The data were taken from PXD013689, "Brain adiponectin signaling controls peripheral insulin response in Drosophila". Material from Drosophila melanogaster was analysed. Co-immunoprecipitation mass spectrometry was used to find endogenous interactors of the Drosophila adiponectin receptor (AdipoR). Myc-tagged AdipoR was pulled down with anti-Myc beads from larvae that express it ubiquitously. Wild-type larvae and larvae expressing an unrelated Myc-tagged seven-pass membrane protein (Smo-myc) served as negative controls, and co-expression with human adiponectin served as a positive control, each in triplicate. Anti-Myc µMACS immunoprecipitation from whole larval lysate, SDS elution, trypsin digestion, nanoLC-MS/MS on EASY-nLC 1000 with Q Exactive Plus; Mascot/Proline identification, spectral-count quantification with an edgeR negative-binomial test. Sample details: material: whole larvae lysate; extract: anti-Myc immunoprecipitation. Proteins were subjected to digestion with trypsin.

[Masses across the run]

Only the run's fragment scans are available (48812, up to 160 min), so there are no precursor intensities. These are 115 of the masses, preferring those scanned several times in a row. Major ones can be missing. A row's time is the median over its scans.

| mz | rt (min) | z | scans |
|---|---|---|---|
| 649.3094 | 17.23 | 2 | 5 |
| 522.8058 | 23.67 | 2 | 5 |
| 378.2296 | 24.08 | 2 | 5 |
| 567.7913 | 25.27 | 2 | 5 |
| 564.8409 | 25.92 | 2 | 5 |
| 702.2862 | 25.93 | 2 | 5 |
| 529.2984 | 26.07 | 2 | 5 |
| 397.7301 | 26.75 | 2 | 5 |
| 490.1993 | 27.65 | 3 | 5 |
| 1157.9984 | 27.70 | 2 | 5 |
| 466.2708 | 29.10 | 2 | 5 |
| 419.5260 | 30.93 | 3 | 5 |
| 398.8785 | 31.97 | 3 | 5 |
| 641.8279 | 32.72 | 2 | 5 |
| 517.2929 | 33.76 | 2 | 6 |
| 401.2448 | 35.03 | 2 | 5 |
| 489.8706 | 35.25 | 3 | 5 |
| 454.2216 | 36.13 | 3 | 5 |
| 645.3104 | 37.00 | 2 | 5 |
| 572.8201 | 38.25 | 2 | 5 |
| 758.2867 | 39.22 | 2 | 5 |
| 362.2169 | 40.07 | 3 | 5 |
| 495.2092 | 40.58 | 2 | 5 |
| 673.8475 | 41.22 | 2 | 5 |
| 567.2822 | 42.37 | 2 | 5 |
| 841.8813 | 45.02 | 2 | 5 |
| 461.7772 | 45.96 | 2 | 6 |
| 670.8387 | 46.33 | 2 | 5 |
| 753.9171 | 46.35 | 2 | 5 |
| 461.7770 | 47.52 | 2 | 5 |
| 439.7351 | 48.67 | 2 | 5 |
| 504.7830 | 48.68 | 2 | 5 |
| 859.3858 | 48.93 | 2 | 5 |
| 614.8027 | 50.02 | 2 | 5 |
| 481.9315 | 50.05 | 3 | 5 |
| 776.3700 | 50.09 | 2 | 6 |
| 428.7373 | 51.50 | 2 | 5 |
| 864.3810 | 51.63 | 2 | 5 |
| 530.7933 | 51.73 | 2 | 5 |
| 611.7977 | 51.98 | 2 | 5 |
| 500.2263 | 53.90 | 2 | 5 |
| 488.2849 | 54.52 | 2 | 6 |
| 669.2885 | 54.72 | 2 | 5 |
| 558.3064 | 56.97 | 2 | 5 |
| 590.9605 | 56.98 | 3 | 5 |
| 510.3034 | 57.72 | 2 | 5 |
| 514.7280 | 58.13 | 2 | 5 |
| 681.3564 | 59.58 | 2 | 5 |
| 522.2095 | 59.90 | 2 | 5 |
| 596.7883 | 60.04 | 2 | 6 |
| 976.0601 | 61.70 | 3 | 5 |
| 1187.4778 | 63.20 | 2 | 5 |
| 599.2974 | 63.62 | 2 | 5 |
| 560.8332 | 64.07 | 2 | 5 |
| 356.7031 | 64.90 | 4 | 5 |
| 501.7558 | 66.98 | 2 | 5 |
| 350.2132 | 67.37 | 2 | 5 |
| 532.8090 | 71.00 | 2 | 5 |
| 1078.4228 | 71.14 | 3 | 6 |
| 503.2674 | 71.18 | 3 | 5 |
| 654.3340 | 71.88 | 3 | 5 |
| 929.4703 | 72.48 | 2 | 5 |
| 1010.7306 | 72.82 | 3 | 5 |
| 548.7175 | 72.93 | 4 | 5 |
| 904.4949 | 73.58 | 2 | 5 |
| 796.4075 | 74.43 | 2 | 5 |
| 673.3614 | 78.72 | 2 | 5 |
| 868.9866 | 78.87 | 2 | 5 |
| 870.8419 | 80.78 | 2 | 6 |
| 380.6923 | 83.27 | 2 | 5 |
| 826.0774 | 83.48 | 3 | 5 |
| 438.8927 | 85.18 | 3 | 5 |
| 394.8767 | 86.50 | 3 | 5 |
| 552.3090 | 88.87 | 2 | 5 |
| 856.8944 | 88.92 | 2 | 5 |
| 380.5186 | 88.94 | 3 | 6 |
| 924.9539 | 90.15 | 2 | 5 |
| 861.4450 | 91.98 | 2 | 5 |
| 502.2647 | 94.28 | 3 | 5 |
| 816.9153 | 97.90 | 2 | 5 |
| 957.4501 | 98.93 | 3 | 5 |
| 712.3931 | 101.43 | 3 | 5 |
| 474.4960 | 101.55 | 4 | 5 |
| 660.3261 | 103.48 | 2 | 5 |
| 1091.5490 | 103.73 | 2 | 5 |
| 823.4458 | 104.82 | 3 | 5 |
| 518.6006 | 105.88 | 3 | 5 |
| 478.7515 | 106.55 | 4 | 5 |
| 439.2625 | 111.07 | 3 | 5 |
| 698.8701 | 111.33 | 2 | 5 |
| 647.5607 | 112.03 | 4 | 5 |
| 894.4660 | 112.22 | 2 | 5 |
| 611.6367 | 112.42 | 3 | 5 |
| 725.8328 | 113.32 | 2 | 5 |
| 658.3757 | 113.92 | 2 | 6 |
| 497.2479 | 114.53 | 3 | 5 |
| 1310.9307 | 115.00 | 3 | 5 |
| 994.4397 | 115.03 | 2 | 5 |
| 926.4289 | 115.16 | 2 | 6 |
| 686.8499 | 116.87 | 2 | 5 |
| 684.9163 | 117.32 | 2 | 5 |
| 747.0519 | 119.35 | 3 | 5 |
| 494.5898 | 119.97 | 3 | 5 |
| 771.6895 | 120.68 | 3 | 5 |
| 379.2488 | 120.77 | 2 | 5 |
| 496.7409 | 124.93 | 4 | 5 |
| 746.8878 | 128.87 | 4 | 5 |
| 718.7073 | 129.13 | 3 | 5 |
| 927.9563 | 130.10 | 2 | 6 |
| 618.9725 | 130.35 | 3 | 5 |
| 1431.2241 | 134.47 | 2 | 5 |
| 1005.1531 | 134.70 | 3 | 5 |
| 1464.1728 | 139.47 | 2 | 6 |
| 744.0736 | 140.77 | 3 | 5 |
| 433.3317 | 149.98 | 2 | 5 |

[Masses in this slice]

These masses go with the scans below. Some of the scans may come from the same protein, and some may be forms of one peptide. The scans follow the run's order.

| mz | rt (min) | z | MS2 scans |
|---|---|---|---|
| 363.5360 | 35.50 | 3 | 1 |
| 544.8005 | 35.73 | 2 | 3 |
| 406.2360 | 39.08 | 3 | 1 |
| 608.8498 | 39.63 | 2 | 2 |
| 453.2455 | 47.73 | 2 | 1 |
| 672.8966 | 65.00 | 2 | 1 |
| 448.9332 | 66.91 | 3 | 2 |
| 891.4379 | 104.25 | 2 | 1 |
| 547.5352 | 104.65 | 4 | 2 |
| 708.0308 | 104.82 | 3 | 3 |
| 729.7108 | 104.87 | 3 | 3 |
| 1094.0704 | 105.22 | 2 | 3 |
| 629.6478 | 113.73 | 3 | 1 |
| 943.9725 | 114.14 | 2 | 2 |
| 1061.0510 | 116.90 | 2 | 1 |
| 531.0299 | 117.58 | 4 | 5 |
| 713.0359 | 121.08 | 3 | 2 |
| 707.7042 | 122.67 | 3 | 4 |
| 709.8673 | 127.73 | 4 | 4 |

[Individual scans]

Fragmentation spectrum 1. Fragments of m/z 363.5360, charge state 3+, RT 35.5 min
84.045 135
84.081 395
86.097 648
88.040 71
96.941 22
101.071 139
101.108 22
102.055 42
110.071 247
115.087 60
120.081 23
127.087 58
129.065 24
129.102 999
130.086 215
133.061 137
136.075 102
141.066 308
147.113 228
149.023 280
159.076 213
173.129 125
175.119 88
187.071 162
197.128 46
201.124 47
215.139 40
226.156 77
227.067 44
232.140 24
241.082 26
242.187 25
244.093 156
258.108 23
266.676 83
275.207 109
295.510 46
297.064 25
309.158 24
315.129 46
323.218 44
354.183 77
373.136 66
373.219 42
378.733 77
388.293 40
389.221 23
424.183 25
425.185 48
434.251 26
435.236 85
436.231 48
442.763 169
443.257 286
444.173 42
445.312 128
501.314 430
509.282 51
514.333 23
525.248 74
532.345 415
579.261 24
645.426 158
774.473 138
Matched peaks:
147.113 → y1
275.207 → y2
388.293 → y3
445.312 → y4
532.345 → y5
266.676 → y5++
645.426 → y6
323.218 → y6++
774.473 → y7
509.282 → y9++
187.071 → b2
315.129 → b3
444.173 → b4
129.102 → y1-H2O
130.086 → y1-NH3
514.333 → y5-H2O
378.733 → y7-H2O++
442.763 → y8-H2O++
443.257 → y8-NH3++
159.076 → a2
173.129 → int. IS-CO
201.124 → int. IS
242.187 → int. LK
244.093 → int. DQ
258.108 → int. QE
373.136 → int. DQE
84.045 → Imm-E-H2O
84.081 → Imm-K-NH3
86.097 → Imm-L/I
88.040 → Imm-D
101.071 → Imm-Q
101.108 → Imm-K
102.055 → Imm-E
Top candidate: ADQEISGLKK 99%
Protein: Myosin heavy chain, muscle (Mhc, P05661)

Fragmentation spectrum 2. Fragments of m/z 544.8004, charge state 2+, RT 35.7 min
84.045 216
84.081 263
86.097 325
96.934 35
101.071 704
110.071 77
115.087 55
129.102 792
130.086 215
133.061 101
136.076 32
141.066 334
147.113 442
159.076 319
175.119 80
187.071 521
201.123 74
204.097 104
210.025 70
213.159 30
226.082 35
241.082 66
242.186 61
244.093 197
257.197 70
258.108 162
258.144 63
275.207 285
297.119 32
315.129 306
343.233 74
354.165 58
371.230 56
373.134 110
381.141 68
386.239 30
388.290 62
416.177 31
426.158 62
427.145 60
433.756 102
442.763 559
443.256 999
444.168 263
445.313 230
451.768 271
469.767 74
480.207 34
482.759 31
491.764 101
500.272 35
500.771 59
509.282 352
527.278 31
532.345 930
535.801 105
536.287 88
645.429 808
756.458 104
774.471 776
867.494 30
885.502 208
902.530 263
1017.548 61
The same neutral mass as scan 1, at another charge and at about the same time. Recurring here: that scan's y1, y2, y3, y4, y5, y6, y7 and y9++.
Matched peaks:
147.113 → y1
275.207 → y2
388.290 → y3
445.313 → y4
532.345 → y5
645.429 → y6
774.471 → y7
902.530 → y8
451.768 → y8++
1017.548 → y9
509.282 → y9++
187.071 → b2
315.129 → b3
444.168 → b4
129.102 → y1-H2O
130.086 → y1-NH3
257.197 → y2-H2O
756.458 → y7-H2O
885.502 → y8-NH3
442.763 → y8-H2O++
443.256 → y8-NH3++
500.272 → y9-H2O++
500.771 → y9-NH3++
297.119 → b3-H2O
426.158 → b4-H2O
427.145 → b4-NH3
159.076 → a2
416.177 → a4
536.287 → p-NH3++
201.123 → int. IS
242.186 → int. LK
244.093 → int. DQ
258.108 → int. QE
258.144 → int. ISG
371.230 → int. ISGL
373.134 → int. DQE
386.239 → int. SGLK
84.045 → Imm-E-H2O
84.081 → Imm-K-NH3
86.097 → Imm-L/I
101.071 → Imm-Q
Top candidate: ADQEISGLKK 99%
Protein: Myosin heavy chain, muscle (Mhc, P05661)

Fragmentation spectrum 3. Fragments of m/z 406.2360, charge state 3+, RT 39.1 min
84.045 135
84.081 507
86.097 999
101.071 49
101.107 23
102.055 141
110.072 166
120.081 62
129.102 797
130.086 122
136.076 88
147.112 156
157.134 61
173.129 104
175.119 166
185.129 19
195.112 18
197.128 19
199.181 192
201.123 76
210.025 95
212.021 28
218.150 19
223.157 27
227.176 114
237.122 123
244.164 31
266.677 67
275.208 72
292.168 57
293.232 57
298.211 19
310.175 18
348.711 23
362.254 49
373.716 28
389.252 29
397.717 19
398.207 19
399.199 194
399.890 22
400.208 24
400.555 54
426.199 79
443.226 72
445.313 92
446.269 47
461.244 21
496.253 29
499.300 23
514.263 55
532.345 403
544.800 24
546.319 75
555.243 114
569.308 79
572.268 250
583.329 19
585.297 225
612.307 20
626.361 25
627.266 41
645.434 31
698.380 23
Compared with scan 2, this peptide measures about 128.10 Da heavier. Recurring here: that scan's y1, y2, y4, y5 and y6. Moved by the same mass: scan 2's b3 to 443.226 (b4 here), b4 to 572.268 (b5 here).
Matched peaks:
147.112 → y1
275.208 → y2
445.313 → y4
223.157 → y4++
532.345 → y5
266.677 → y5++
645.434 → y6
544.800 → y10++
443.226 → b4
572.268 → b5
129.102 → y1-H2O
130.086 → y1-NH3
426.199 → b4-NH3
555.243 → b5-NH3
101.107 → a1
400.555 → p-NH3+++
84.045 → Imm-E-H2O
84.081 → Imm-K-NH3
86.097 → Imm-L/I
101.071 → Imm-Q
102.055 → Imm-E
Top candidate: KADQEISGLKK 99%
Protein: Myosin heavy chain, muscle (Mhc, P05661)

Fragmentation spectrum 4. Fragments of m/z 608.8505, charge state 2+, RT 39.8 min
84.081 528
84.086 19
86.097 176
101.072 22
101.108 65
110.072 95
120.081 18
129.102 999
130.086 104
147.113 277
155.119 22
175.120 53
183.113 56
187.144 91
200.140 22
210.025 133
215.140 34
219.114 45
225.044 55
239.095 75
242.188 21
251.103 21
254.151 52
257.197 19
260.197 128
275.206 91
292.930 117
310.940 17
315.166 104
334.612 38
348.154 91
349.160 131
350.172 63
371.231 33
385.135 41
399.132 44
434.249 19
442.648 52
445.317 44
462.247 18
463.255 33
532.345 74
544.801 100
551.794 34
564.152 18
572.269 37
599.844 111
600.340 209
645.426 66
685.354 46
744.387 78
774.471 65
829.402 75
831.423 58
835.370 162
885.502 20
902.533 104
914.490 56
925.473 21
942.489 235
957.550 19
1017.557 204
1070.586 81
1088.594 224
Same neutral mass as scan 3, at another charge. Recurring here: scan 3's b5, y1, y2, y4, y5, y6 and y10++.
Matched peaks:
147.113 → y1
275.206 → y2
445.317 → y4
532.345 → y5
645.426 → y6
774.471 → y7
902.533 → y8
1017.557 → y9
1088.594 → y10
544.801 → y10++
200.140 → b2
315.166 → b3
572.269 → b5
685.354 → b6
829.402 → b8
942.489 → b9
1070.586 → b10
129.102 → y1-H2O
130.086 → y1-NH3
257.197 → y2-H2O
885.502 → y8-NH3
183.113 → b2-NH3
925.473 → b9-NH3
101.108 → a1
914.490 → a9
599.844 → p-H2O++
600.340 → p-NH3++
242.188 → int. LK
371.231 → int. ISGL
84.081 → Imm-K-NH3
86.097 → Imm-L/I
101.072 → Imm-Q
Top candidate: KADQEISGLKK 99%
Protein: Myosin heavy chain, muscle (Mhc, P05661)

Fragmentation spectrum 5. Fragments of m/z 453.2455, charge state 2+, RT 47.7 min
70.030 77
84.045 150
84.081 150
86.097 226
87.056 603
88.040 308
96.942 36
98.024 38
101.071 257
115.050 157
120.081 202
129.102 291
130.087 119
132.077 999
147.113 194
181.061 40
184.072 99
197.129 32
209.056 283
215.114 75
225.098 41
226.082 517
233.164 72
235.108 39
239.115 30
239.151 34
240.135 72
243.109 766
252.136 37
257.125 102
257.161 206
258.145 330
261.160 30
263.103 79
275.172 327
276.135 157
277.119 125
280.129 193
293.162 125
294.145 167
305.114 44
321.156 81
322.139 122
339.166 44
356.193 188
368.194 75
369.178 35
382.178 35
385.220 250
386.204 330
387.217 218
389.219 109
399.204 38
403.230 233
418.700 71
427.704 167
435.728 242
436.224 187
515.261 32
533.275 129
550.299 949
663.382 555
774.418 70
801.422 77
Matched peaks:
147.113 → y1
275.172 → y2
403.230 → y3
550.299 → y4
663.382 → y5
243.109 → b2
356.193 → b3
129.102 → y1-H2O
130.087 → y1-NH3
257.161 → y2-H2O
258.145 → y2-NH3
385.220 → y3-H2O
386.204 → y3-NH3
533.275 → y4-NH3
774.418 → y6-NH3
225.098 → b2-H2O
226.082 → b2-NH3
339.166 → b3-NH3
87.056 → a1
215.114 → a2
233.164 → int. LF-CO
257.125 → int. QQ
261.160 → int. LF
276.135 → int. FQ
389.219 → int. QLF
84.045 → Imm-Q-NH3
84.081 → Imm-K-NH3
86.097 → Imm-L/I
101.071 → Imm-Q
120.081 → Imm-F
Top candidate: NQLFQQK 99%
Protein: Myosin heavy chain, muscle (Mhc, P05661)

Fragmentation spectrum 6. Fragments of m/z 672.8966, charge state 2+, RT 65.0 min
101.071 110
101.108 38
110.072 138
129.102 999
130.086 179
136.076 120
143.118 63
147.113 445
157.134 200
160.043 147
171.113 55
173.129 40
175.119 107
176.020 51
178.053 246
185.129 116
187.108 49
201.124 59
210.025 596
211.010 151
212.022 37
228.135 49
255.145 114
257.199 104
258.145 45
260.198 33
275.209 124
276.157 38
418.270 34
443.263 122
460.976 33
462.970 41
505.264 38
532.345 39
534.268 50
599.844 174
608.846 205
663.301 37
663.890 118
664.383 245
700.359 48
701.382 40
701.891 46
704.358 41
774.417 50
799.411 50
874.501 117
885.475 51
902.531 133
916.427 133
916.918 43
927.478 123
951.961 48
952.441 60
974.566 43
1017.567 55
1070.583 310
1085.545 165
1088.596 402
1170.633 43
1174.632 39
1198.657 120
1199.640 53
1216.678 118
Relative to scan 4, this peptide measures about 128.09 Da heavier. The peaks in common include scan 4's y1, y2, y5, y8, y9 and y10. Shifted by that mass, divided by the ion's charge: scan 4's b3 to 443.263 (b4 here), b5 to 700.359 (b6 here), b9 to 1070.583 (b10 here), b10 to 1198.657 (b11 here), y10++ to 608.846 (y11++ here).
Matched peaks:
147.113 → y1
275.209 → y2
532.345 → y5
902.531 → y8
1017.567 → y9
1088.596 → y10
1216.678 → y11
608.846 → y11++
257.199 → b2
443.263 → b4
700.359 → b6
1070.583 → b10
1198.657 → b11
599.844 → b11++
129.102 → y1-H2O
130.086 → y1-NH3
1199.640 → y11-NH3
101.108 → a1
663.890 → p-H2O++
664.383 → p-NH3++
258.145 → int. ISG
101.071 → Imm-Q
Top candidate: KKADQEISGLKK 99%
Protein: Myosin heavy chain, muscle (Mhc, P05661)
Probable co-eluting peptide: VSVREPMQTGIK, charge 2, m/z 672.87; its peaks: b2 187.108, y2 260.198, y7 774.417, b7 799.411, b8 927.478, b10 1085.545

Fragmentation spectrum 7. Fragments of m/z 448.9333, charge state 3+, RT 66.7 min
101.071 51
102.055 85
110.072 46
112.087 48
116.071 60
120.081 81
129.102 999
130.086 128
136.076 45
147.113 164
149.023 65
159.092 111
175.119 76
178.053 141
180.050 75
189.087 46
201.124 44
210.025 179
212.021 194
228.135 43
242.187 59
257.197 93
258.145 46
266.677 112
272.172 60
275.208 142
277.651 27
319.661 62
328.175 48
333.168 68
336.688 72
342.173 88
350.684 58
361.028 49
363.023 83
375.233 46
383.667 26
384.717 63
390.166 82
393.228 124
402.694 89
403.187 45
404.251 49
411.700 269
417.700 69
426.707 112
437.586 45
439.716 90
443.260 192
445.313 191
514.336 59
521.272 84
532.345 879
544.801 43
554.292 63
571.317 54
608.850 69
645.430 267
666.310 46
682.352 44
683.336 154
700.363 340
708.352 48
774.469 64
The same neutral mass as scan 6, in a different charge state, but 2 min later. Shared peaks include that scan's b2, b4, b6, y1, y2, y5 and y11++.
Matched peaks:
147.113 → y1
275.208 → y2
445.313 → y4
532.345 → y5
266.677 → y5++
645.430 → y6
774.469 → y7
544.801 → y10++
608.850 → y11++
257.197 → b2
129.102 → b2++
443.260 → b4
571.317 → b5
700.363 → b6
350.684 → b6++
130.086 → y1-NH3
514.336 → y5-H2O
554.292 → b5-NH3
277.651 → b5-NH3++
682.352 → b6-H2O
683.336 → b6-NH3
342.173 → b6-NH3++
201.124 → int. IS
242.187 → int. LK
258.145 → int. ISG
101.071 → Imm-Q
102.055 → Imm-E
Top candidate: KKADQEISGLKK 99%
Protein: Myosin heavy chain, muscle (Mhc, P05661)

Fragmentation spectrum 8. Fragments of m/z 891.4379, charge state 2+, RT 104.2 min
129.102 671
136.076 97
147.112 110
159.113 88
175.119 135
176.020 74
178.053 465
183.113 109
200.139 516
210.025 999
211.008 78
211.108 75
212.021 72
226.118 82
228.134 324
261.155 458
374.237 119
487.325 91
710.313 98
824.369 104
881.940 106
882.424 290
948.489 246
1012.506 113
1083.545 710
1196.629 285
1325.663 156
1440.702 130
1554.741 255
Matched peaks:
147.112 → y1
261.155 → y2
374.237 → y3
487.325 → y4
1012.506 → y8
1083.545 → y9
1196.629 → y10
1325.663 → y11
1440.702 → y12
1554.741 → y13
228.134 → b2
129.102 → y1-H2O
211.108 → b2-NH3
200.139 → a2
882.424 → p-H2O++
Top candidate: NLNDEIAH[Oxidation]QDELINK 70%; another sequence or form 30%
Protein: Myosin heavy chain, muscle (Mhc, P05661), if the peptide is right

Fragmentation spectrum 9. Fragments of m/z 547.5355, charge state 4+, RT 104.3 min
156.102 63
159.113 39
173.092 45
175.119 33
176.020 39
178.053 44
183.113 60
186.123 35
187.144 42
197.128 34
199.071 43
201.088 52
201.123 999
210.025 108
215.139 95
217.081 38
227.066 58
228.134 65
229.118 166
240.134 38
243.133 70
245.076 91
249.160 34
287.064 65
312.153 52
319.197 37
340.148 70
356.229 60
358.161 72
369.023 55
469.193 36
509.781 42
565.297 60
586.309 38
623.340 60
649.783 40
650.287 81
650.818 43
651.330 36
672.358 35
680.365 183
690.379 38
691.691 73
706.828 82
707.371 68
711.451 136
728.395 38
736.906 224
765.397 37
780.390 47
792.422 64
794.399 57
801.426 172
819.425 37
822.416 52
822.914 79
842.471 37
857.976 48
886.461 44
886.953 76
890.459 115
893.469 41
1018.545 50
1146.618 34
Matched peaks:
319.197 → y3
690.379 → y6
819.425 → y7
890.459 → y8
1018.545 → y9
509.781 → y9++
1146.618 → y10
623.340 → y11++
680.365 → y12++
736.906 → y13++
801.426 → y14++
857.976 → y15++
229.118 → b2
358.161 → b3
672.358 → y6-H2O
565.297 → y10-NH3++
728.395 → y13-NH3++
792.422 → y14-H2O++
340.148 → b3-H2O
201.123 → a2
173.092 → int. AT
201.088 → int. AE
215.139 → int. IE-CO
217.081 → int. ED-CO
227.066 → int. ED-H2O
228.134 → int. LN
243.133 → int. IE
245.076 → int. ED
356.229 → int. VQK
Top candidate: DIEDLELNVQKAEQDKATK 99%
Protein: Myosin heavy chain, muscle (Mhc, P05661)

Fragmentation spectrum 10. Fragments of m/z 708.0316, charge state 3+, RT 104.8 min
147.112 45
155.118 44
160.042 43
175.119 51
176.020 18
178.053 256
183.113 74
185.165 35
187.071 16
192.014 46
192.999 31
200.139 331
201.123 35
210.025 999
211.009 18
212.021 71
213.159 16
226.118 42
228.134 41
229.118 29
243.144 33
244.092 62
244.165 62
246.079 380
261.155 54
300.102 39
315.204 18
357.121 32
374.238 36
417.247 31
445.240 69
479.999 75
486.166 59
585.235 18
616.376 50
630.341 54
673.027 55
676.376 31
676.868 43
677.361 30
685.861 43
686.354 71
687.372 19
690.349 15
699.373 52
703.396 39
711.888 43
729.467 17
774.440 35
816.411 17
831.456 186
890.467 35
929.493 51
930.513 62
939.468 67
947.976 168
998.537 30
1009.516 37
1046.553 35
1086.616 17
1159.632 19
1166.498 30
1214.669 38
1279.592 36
Matched peaks:
147.112 → y1
261.155 → y2
374.238 → y3
616.376 → y5
729.467 → y6
1086.616 → y9
1214.669 → y10
676.376 → y11++
711.888 → y12++
890.467 → y15++
947.976 → y16++
228.134 → b2
243.144 → y2-H2O
939.468 → y16-NH3++
200.139 → a2
Top candidate: NLN[Deamidated]DEIAHQDELINKLNK 95%
Protein: Myosin heavy chain, muscle (Mhc, P05661)

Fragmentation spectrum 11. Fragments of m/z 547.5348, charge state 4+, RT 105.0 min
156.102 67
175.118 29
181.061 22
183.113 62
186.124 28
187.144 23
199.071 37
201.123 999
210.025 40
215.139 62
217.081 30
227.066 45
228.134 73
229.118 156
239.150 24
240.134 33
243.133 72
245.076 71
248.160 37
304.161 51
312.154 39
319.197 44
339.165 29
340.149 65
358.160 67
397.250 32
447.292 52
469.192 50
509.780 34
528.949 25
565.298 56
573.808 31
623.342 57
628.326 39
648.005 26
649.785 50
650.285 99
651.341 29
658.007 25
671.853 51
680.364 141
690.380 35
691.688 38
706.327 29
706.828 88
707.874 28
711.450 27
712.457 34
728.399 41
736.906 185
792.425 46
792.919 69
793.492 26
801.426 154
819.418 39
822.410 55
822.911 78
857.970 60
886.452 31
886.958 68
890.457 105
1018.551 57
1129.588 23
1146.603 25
The same precursor as scan 9. Shared peaks include that scan's y9, y9++, y10, y11++, y12++, y13++, y14++ and y15++.
Matched peaks:
248.160 → y2
319.197 → y3
447.292 → y4
690.380 → y6
819.418 → y7
890.457 → y8
1018.551 → y9
509.780 → y9++
1146.603 → y10
573.808 → y10++
623.342 → y11++
680.364 → y12++
736.906 → y13++
801.426 → y14++
857.970 → y15++
229.118 → b2
358.160 → b3
1129.588 → y10-NH3
565.298 → y10-NH3++
671.853 → y12-NH3++
728.399 → y13-NH3++
792.425 → y14-H2O++
792.919 → y14-NH3++
340.149 → b3-H2O
201.123 → a2
215.139 → int. IE-CO
217.081 → int. ED-CO
227.066 → int. ED-H2O
228.134 → int. LN
243.133 → int. IE
245.076 → int. ED
Top candidate: DIEDLELNVQKAEQDKATK 99%
Protein: Myosin heavy chain, muscle (Mhc, P05661)

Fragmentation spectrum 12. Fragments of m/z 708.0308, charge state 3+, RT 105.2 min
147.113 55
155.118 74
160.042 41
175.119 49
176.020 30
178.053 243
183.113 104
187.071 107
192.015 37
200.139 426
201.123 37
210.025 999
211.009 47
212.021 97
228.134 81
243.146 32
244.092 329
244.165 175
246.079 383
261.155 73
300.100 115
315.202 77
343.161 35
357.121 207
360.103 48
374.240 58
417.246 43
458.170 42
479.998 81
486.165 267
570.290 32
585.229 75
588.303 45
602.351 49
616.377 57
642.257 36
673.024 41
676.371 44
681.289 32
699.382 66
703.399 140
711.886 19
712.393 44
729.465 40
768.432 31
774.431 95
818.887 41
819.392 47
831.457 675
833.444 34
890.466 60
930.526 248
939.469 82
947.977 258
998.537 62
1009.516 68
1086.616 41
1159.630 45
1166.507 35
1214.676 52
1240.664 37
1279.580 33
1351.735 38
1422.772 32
Same precursor as scan 10 and at about the same time. The peaks in common include that scan's y5, y6, y9, y10, y11++, y12++, y15++ and y16++.
Matched peaks:
147.113 → y1
261.155 → y2
374.240 → y3
616.377 → y5
729.465 → y6
1086.616 → y9
1214.676 → y10
1351.735 → y11
676.371 → y11++
1422.772 → y12
711.886 → y12++
768.432 → y13++
890.466 → y15++
947.977 → y16++
228.134 → b2
343.161 → b3
243.146 → y2-H2O
939.469 → y16-NH3++
200.139 → a2
360.103 → int. N[Deamidated]DE
Top candidate: NLN[Deamidated]DEIAHQDELINKLNK 99%
Protein: Myosin heavy chain, muscle (Mhc, P05661)

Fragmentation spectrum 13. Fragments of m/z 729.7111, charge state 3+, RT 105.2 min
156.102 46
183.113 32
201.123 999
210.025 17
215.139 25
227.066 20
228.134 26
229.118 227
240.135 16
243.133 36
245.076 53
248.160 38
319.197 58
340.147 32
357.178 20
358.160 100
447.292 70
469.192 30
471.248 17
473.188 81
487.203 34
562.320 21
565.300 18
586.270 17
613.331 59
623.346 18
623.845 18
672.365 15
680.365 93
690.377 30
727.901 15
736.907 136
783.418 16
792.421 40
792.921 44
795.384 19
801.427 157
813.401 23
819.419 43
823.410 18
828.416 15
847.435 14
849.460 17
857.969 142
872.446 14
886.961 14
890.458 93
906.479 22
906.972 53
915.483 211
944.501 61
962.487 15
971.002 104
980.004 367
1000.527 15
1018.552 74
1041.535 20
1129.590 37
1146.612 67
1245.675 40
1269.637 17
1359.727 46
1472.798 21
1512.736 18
The same neutral mass as scan 11, in a different charge state and at about the same time. The peaks in common include scan 11's y8, y9, y10, y11++, y12++, y13++, y14++ and y15++.
Matched peaks:
248.160 → y2
319.197 → y3
447.292 → y4
562.320 → y5
690.377 → y6
819.419 → y7
890.458 → y8
1018.552 → y9
1146.612 → y10
1245.675 → y11
623.346 → y11++
1359.727 → y12
680.365 → y12++
1472.798 → y13
736.907 → y13++
801.427 → y14++
857.969 → y15++
915.483 → y16++
980.004 → y17++
229.118 → b2
358.160 → b3
473.188 → b4
586.270 → b5
813.401 → b14++
672.365 → y6-H2O
872.446 → y8-H2O
1129.590 → y10-NH3
565.300 → y10-NH3++
727.901 → y13-H2O++
792.421 → y14-H2O++
792.921 → y14-NH3++
849.460 → y15-NH3++
906.479 → y16-H2O++
906.972 → y16-NH3++
971.002 → y17-H2O++
340.147 → b3-H2O
201.123 → a2
215.139 → int. IE-CO
227.066 → int. ED-H2O
228.134 → int. LN
243.133 → int. IE
245.076 → int. ED
357.178 → int. ELN
471.248 → int. IEDL
487.203 → int. EDLE
623.845 → y11++ 13C
Top candidate: DIEDLELNVQKAEQDKATK 99%
Protein: Myosin heavy chain, muscle (Mhc, P05661)

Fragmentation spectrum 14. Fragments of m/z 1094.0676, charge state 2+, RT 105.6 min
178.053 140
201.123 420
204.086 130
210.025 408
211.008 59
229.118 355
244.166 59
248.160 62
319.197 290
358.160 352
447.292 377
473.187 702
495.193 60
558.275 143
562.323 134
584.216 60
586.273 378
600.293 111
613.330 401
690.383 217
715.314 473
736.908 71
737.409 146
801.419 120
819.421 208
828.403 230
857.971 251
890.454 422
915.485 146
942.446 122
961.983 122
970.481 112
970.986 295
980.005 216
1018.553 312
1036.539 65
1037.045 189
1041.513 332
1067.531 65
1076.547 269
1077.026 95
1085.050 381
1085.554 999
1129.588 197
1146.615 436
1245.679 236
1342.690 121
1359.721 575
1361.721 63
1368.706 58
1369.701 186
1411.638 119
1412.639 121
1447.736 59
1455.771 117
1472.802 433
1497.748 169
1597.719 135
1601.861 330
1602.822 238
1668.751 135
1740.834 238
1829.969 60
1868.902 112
The same neutral mass as scan 9, in a different charge state. Shared peaks include that scan's y6, y7, y8, y9, y10, y13++, y14++ and y15++.
Matched peaks:
248.160 → y2
319.197 → y3
447.292 → y4
562.323 → y5
690.383 → y6
819.421 → y7
890.454 → y8
1018.553 → y9
1146.615 → y10
1245.679 → y11
1359.721 → y12
1472.802 → y13
736.908 → y13++
1601.861 → y14
801.419 → y14++
857.971 → y15++
1829.969 → y16
915.485 → y16++
980.005 → y17++
1036.539 → y18++
229.118 → b2
358.160 → b3
473.187 → b4
586.273 → b5
715.314 → b6
828.403 → b7
942.446 → b8
1041.513 → b9
1368.706 → b12
1497.748 → b13
1740.834 → b15
1868.902 → b16
970.481 → b17++
1129.588 → y10-NH3
1342.690 → y12-NH3
1455.771 → y13-NH3
970.986 → y17-H2O++
961.983 → b17-NH3++
201.123 → a2
558.275 → a5
1085.050 → p-H2O++
1085.554 → p-NH3++
Top candidate: DIEDLELNVQKAEQDKATK 90%
Protein: Myosin heavy chain, muscle (Mhc, P05661)

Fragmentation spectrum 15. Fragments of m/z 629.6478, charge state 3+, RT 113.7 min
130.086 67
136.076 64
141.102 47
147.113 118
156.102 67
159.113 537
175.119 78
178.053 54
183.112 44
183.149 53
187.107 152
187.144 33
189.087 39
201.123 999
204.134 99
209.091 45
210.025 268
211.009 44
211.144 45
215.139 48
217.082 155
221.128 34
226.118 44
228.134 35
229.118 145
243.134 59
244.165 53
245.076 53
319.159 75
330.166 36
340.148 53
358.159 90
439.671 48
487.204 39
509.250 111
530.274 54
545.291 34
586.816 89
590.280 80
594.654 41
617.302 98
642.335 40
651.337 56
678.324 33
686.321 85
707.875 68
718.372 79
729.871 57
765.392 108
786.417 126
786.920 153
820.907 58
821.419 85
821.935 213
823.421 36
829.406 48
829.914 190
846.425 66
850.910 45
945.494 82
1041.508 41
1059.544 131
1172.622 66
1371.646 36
Against scan 11, this peptide measures about 300.19 Da lighter. Recurring here: that scan's b2 and b3. Shifted by that mass, divided by the ion's charge: that scan's y8 to 590.280 (y5 here), y9 to 718.372 (y6 here), y10 to 846.425 (y7 here), y12++ to 530.274 (y9++ here), y13++ to 586.816 (y10++ here).
Matched peaks:
147.113 → y1
590.280 → y5
718.372 → y6
846.425 → y7
945.494 → y8
1059.544 → y9
530.274 → y9++
1172.622 → y10
586.816 → y10++
651.337 → y11++
707.875 → y12++
765.392 → y13++
829.914 → y14++
229.118 → b2
358.159 → b3
1041.508 → b9
130.086 → y1-NH3
829.406 → y7-NH3
642.335 → y11-H2O++
820.907 → y14-H2O++
340.148 → b3-H2O
201.123 → a2
330.166 → a3
215.139 → int. IE-CO
217.082 → int. ED-CO
228.134 → int. LN
243.134 → int. IE
245.076 → int. ED
487.204 → int. EDLE
Top candidate: DIEDLELNVQKAEQDK 99%
Protein: Myosin heavy chain, muscle (Mhc, P05661)

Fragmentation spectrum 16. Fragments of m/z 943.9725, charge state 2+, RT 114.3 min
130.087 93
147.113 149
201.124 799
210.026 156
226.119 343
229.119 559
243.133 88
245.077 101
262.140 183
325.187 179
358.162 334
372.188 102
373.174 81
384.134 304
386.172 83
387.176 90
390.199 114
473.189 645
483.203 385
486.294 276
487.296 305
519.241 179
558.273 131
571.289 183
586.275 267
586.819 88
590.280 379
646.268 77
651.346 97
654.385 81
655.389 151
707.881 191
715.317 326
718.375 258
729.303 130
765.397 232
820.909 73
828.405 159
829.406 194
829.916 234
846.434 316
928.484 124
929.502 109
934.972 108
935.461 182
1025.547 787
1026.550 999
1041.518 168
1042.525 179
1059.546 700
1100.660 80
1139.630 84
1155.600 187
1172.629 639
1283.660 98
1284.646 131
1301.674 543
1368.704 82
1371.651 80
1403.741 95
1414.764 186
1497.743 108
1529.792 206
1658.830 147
Same neutral mass as scan 15, at another charge. The peaks in common include scan 15's y7, y9, y10, y10++, y11++, y12++, y13++ and y14++.
Matched peaks:
147.113 → y1
262.140 → y2
390.199 → y3
519.241 → y4
590.280 → y5
718.375 → y6
846.434 → y7
1059.546 → y9
1172.629 → y10
586.819 → y10++
1301.674 → y11
651.346 → y11++
1414.764 → y12
707.881 → y12++
1529.792 → y13
765.397 → y13++
1658.830 → y14
829.916 → y14++
229.119 → b2
358.162 → b3
473.189 → b4
586.275 → b5
715.317 → b6
828.405 → b7
1041.518 → b9
1368.704 → b12
1497.743 → b13
130.087 → y1-NH3
372.188 → y3-H2O
373.174 → y3-NH3
829.406 → y7-NH3
928.484 → y8-NH3
1042.525 → y9-NH3
1155.600 → y10-NH3
1283.660 → y11-H2O
1284.646 → y11-NH3
820.909 → y14-H2O++
201.124 → a2
934.972 → p-H2O++
935.461 → p-NH3++
243.133 → int. IE
245.077 → int. ED
Top candidate: DIEDLELNVQKAEQDK 99%
Protein: Myosin heavy chain, muscle (Mhc, P05661)

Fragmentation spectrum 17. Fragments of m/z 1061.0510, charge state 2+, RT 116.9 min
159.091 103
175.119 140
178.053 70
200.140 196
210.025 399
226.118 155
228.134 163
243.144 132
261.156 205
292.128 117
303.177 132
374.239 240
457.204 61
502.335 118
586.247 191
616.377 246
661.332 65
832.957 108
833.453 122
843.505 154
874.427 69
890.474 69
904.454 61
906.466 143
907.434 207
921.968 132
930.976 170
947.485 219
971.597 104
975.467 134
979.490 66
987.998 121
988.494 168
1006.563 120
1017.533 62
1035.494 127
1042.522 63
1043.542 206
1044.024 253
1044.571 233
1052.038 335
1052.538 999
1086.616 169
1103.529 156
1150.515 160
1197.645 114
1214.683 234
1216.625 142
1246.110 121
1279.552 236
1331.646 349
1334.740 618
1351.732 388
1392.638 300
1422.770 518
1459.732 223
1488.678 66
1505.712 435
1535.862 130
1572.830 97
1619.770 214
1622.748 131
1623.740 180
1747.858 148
Relative to scan 12, this peptide measures about 0.98 Da lighter. The peaks in common include that scan's y2, y3, y5, y9, y10, y11, y12 and y15++. Moved by the same mass, divided by the ion's charge: that scan's y16++ to 947.485.
Matched peaks:
261.156 → y2
374.239 → y3
502.335 → y4
616.377 → y5
971.597 → y8
1086.616 → y9
1214.683 → y10
1351.732 → y11
1422.770 → y12
1535.862 → y13
832.957 → y14++
890.474 → y15++
947.485 → y16++
228.134 → b2
457.204 → b4
586.247 → b5
907.434 → b8
1035.494 → b9
1150.515 → b10
1279.552 → b11
1392.638 → b12
1505.712 → b13
1619.770 → b14
1747.858 → b15
874.427 → b15++
930.976 → b16++
987.998 → b17++
243.144 → y2-H2O
1197.645 → y10-NH3
1488.678 → b13-NH3
921.968 → b16-H2O++
979.490 → b17-NH3++
200.140 → a2
1052.038 → p-H2O++
1052.538 → p-NH3++
833.453 → y14++ 13C
988.494 → b17++ 13C
Top candidate: NLNDEIAHQDELINKLNK 99%
Protein: Myosin heavy chain, muscle (Mhc, P05661)
Probable co-eluting peptide: YQQQLKDIQTALEEEQR, charge 2, m/z 1060.54; its peaks: y1 175.119, b2 292.128, y2 303.177, b5 661.332, b7 904.454, b8 1017.533, y9 1103.529, y10 1216.625, y11 1331.646, y12 1459.732, y13 1572.830

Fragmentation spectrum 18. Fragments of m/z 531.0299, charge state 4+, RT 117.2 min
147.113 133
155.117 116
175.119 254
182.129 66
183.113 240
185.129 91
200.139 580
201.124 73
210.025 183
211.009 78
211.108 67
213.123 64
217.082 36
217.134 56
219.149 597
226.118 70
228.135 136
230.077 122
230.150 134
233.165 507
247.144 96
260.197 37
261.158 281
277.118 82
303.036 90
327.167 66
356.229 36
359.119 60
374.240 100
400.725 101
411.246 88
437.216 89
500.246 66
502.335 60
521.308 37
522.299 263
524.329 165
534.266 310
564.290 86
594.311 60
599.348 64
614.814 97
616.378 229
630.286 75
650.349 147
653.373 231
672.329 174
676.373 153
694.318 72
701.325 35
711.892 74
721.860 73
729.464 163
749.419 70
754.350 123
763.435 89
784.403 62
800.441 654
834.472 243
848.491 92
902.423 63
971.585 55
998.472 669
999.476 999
The same neutral mass as scan 17, in a different charge state and at about the same time. The peaks in common include scan 17's b2, y2, y3, y4, y5 and y8.
Matched peaks:
147.113 → y1
261.158 → y2
374.240 → y3
502.335 → y4
616.378 → y5
729.464 → y6
971.585 → y8
676.373 → y11++
711.892 → y12++
228.135 → b2
356.229 → y3-H2O
599.348 → y5-NH3
211.108 → b2-NH3
200.139 → a2
Top candidate: NLNDEIAHQDELINKLNK 99%
Protein: Myosin heavy chain, muscle (Mhc, P05661)
Probable co-eluting peptide: FVDTKPFGYPFDR, charge 3, m/z 530.26; its peaks: y1 175.119, b2 247.144, y3 437.216, y4 534.266, y6 754.350, y8 998.472

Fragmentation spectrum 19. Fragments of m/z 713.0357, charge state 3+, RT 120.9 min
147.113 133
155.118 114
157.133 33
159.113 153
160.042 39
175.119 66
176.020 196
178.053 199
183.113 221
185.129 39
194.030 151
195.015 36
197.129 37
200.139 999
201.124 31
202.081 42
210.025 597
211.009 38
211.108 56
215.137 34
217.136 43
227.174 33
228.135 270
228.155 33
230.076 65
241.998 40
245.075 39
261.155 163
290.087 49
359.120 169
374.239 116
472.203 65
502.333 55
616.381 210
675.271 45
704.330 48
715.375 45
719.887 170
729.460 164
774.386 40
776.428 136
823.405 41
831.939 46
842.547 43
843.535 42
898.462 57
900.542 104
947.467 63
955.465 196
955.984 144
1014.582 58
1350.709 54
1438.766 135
Relative to scan 18, the neutral mass is about 15.99 Da heavier. The peaks in common include that scan's b2, y1, y2, y3, y4, y5 and y6. Moved by the same mass, divided by the ion's charge: that scan's y12++ to 719.887.
Matched peaks:
147.113 → y1
261.155 → y2
374.239 → y3
502.333 → y4
616.381 → y5
729.460 → y6
842.547 → y7
1438.766 → y12
719.887 → y12++
776.428 → y13++
898.462 → y15++
228.135 → b2
1350.709 → y11-NH3
831.939 → y14-H2O++
211.108 → b2-NH3
200.139 → a2
157.133 → int. IA-CO
185.129 → int. IA
202.081 → int. ND-CO
227.174 → int. LI
230.076 → int. ND
245.075 → int. DE
359.120 → int. NDE
472.203 → int. LNDE
Top candidate: NLNDEIAH[Oxidation]QDELINKLNK 70%; another sequence or form 30%
Protein: Myosin heavy chain, muscle (Mhc, P05661), if the peptide is right

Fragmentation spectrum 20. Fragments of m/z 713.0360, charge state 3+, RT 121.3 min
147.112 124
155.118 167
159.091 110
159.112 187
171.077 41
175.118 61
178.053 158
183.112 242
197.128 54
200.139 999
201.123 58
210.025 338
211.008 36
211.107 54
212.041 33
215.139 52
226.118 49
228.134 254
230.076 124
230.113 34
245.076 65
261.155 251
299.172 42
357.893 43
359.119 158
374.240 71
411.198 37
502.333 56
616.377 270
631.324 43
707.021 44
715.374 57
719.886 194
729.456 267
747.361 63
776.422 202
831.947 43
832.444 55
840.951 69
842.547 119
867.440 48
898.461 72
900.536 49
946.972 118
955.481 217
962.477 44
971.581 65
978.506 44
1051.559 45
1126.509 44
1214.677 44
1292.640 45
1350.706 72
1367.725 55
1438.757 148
Against scan 18, the neutral mass is about 16.00 Da heavier. Recurring here: scan 18's b2, y1, y2, y3, y4, y5, y6 and y8. Moved by the same mass, divided by the ion's charge: that scan's y12++ to 719.886.
Matched peaks:
147.112 → y1
261.155 → y2
374.240 → y3
502.333 → y4
616.377 → y5
729.456 → y6
842.547 → y7
971.581 → y8
1214.677 → y10
1367.725 → y11
1438.757 → y12
719.886 → y12++
776.422 → y13++
840.951 → y14++
898.461 → y15++
955.481 → y16++
228.134 → b2
1350.706 → y11-NH3
831.947 → y14-H2O++
832.444 → y14-NH3++
946.972 → y16-NH3++
211.107 → b2-NH3
200.139 → a2
707.021 → p-H2O+++
230.076 → int. ND
245.076 → int. DE
359.119 → int. NDE
Top candidate: NLNDEIAH[Oxidation]QDELINKLNK 90%
Protein: Myosin heavy chain, muscle (Mhc, P05661)

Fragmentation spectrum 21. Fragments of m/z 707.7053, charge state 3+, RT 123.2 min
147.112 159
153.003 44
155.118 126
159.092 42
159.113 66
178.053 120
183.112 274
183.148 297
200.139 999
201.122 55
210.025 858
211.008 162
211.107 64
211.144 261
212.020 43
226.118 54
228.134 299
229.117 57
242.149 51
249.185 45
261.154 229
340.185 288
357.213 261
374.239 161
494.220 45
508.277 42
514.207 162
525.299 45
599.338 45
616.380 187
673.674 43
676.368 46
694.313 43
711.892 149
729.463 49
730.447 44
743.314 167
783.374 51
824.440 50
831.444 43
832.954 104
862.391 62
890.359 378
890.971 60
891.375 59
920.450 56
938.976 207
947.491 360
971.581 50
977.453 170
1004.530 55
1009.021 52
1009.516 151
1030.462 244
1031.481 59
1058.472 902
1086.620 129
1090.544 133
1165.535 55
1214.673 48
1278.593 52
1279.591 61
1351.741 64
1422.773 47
The same neutral mass as scan 18, in a different charge state, but 6 min later. The peaks in common include scan 18's y1, y2, y3, y5, y6, y8, y11++ and y12++.
Matched peaks:
147.112 → y1
261.154 → y2
374.239 → y3
616.380 → y5
729.463 → y6
971.581 → y8
1086.620 → y9
1214.673 → y10
1351.741 → y11
676.368 → y11++
1422.773 → y12
711.892 → y12++
832.954 → y14++
947.491 → y16++
228.134 → b2
357.213 → y3-NH3
599.338 → y10-NH3++
824.440 → y14-NH3++
938.976 → y16-NH3++
211.107 → b2-NH3
200.139 → a2
Top candidate: NLNDEIAHQDELINKLNK 99%
Protein: Myosin heavy chain, muscle (Mhc, P05661)

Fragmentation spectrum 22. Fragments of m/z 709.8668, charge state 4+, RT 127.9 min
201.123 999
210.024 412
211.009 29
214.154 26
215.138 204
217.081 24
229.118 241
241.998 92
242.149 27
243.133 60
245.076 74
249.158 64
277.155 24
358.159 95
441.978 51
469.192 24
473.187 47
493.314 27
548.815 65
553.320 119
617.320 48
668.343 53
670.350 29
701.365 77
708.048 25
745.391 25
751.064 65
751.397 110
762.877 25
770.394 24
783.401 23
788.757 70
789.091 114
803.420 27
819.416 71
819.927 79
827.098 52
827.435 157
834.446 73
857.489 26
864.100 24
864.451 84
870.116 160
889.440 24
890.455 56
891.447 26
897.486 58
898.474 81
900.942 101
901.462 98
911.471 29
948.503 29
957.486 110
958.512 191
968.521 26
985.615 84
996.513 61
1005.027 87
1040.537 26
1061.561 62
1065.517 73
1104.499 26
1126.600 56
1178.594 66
Against scan 14, this peptide measures about 649.32 Da heavier. The peaks in common include scan 14's b2, b3 and b4. Shifted by that mass, divided by the ion's charge: that scan's y2 to 897.486 (y7 here), y3 to 968.521 (y8 here), y13++ to 1061.561 (y18++ here).
Matched peaks:
553.320 → y4
668.343 → y5
897.486 → y7
968.521 → y8
548.815 → y9++
670.350 → y11++
770.394 → y13++
834.446 → y14++
898.474 → y15++
1005.027 → y17++
1061.561 → y18++
708.048 → y18+++
751.064 → y19+++
788.757 → y20+++
827.098 → y21+++
870.116 → y22+++
229.118 → b2
358.159 → b3
473.187 → b4
996.513 → y17-NH3++
201.123 → a2
214.154 → int. QI-CO
215.138 → int. IE-CO
217.081 → int. ED-CO
242.149 → int. QI
243.133 → int. IE
245.076 → int. ED
751.397 → y19+++ 13C
789.091 → y20+++ 13C
Top candidate: DIEDLELNVQKAEQDKATKDHQIR 99%
Protein: Myosin heavy chain, muscle (Mhc, P05661)

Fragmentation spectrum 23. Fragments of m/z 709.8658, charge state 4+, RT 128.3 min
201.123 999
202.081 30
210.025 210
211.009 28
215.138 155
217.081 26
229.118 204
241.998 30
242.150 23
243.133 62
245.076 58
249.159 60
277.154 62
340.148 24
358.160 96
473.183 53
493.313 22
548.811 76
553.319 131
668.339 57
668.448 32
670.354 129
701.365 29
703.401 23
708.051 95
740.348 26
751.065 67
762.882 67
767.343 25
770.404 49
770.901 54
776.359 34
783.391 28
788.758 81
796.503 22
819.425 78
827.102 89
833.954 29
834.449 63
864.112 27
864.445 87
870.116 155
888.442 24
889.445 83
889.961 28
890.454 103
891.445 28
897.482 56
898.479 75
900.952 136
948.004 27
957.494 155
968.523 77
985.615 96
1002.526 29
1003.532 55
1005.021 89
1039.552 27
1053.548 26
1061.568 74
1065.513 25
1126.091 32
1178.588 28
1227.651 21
The same precursor as scan 22 and at about the same time. Recurring here: that scan's y15++, y17++, y18++, y18+++, y19+++, y20+++, y21+++ and y22+++.
Matched peaks:
553.319 → y4
668.339 → y5
897.482 → y7
968.523 → y8
548.811 → y9++
670.354 → y11++
770.404 → y13++
834.449 → y14++
898.479 → y15++
948.004 → y16++
1005.021 → y17++
1061.568 → y18++
708.051 → y18+++
1126.091 → y19++
751.065 → y19+++
788.758 → y20+++
827.102 → y21+++
870.116 → y22+++
229.118 → b2
358.160 → b3
473.183 → b4
889.961 → y15-NH3++
340.148 → b3-H2O
201.123 → a2
215.138 → int. IE-CO
217.081 → int. ED-CO
242.150 → int. QI
243.133 → int. IE
245.076 → int. ED
770.901 → y13++ 13C
Top candidate: DIEDLELNVQKAEQDKATKDHQIR 99%
Protein: Myosin heavy chain, muscle (Mhc, P05661)

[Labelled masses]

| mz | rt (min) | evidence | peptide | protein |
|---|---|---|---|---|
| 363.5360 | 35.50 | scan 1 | ADQEISGLKK | Mhc |
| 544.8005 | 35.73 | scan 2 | ADQEISGLKK | Mhc |
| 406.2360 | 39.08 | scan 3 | KADQEISGLKK | Mhc |
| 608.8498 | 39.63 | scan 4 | KADQEISGLKK | Mhc |
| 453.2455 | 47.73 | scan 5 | NQLFQQK | Mhc |
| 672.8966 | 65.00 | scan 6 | KKADQEISGLKK | Mhc |
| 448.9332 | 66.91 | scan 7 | KKADQEISGLKK | Mhc |
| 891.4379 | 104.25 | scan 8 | NLNDEIAH[Oxidation]QDELINK (uncertain) | Mhc, if the peptide is right |
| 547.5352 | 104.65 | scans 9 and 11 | DIEDLELNVQKAEQDKATK | Mhc |
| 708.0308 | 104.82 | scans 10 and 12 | NLN[Deamidated]DEIAHQDELINKLNK | Mhc |
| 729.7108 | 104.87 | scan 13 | DIEDLELNVQKAEQDKATK | Mhc |
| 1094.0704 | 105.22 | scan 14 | DIEDLELNVQKAEQDKATK | Mhc |
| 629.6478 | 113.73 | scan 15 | DIEDLELNVQKAEQDK | Mhc |
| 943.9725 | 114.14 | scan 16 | DIEDLELNVQKAEQDK | Mhc |
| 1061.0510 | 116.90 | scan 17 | NLNDEIAHQDELINKLNK | Mhc |
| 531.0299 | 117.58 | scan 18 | NLNDEIAHQDELINKLNK | Mhc |
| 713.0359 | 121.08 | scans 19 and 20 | NLNDEIAH[Oxidation]QDELINKLNK | Mhc |
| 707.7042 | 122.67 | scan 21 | NLNDEIAHQDELINKLNK | Mhc |
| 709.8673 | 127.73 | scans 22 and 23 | DIEDLELNVQKAEQDKATKDHQIR | Mhc |

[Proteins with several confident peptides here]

- Scans 1, 2, 3, 4, 5, 6, 7, 9, 10, 11, 12, 13, 14, 15, 16, 17, 18, 20, 21, 22 and 23: 8 peptides of Myosin heavy chain, muscle (Mhc, P05661). These scans cover residues 933-993 of its 1962 residues. Scans 8 and 19 may belong here too.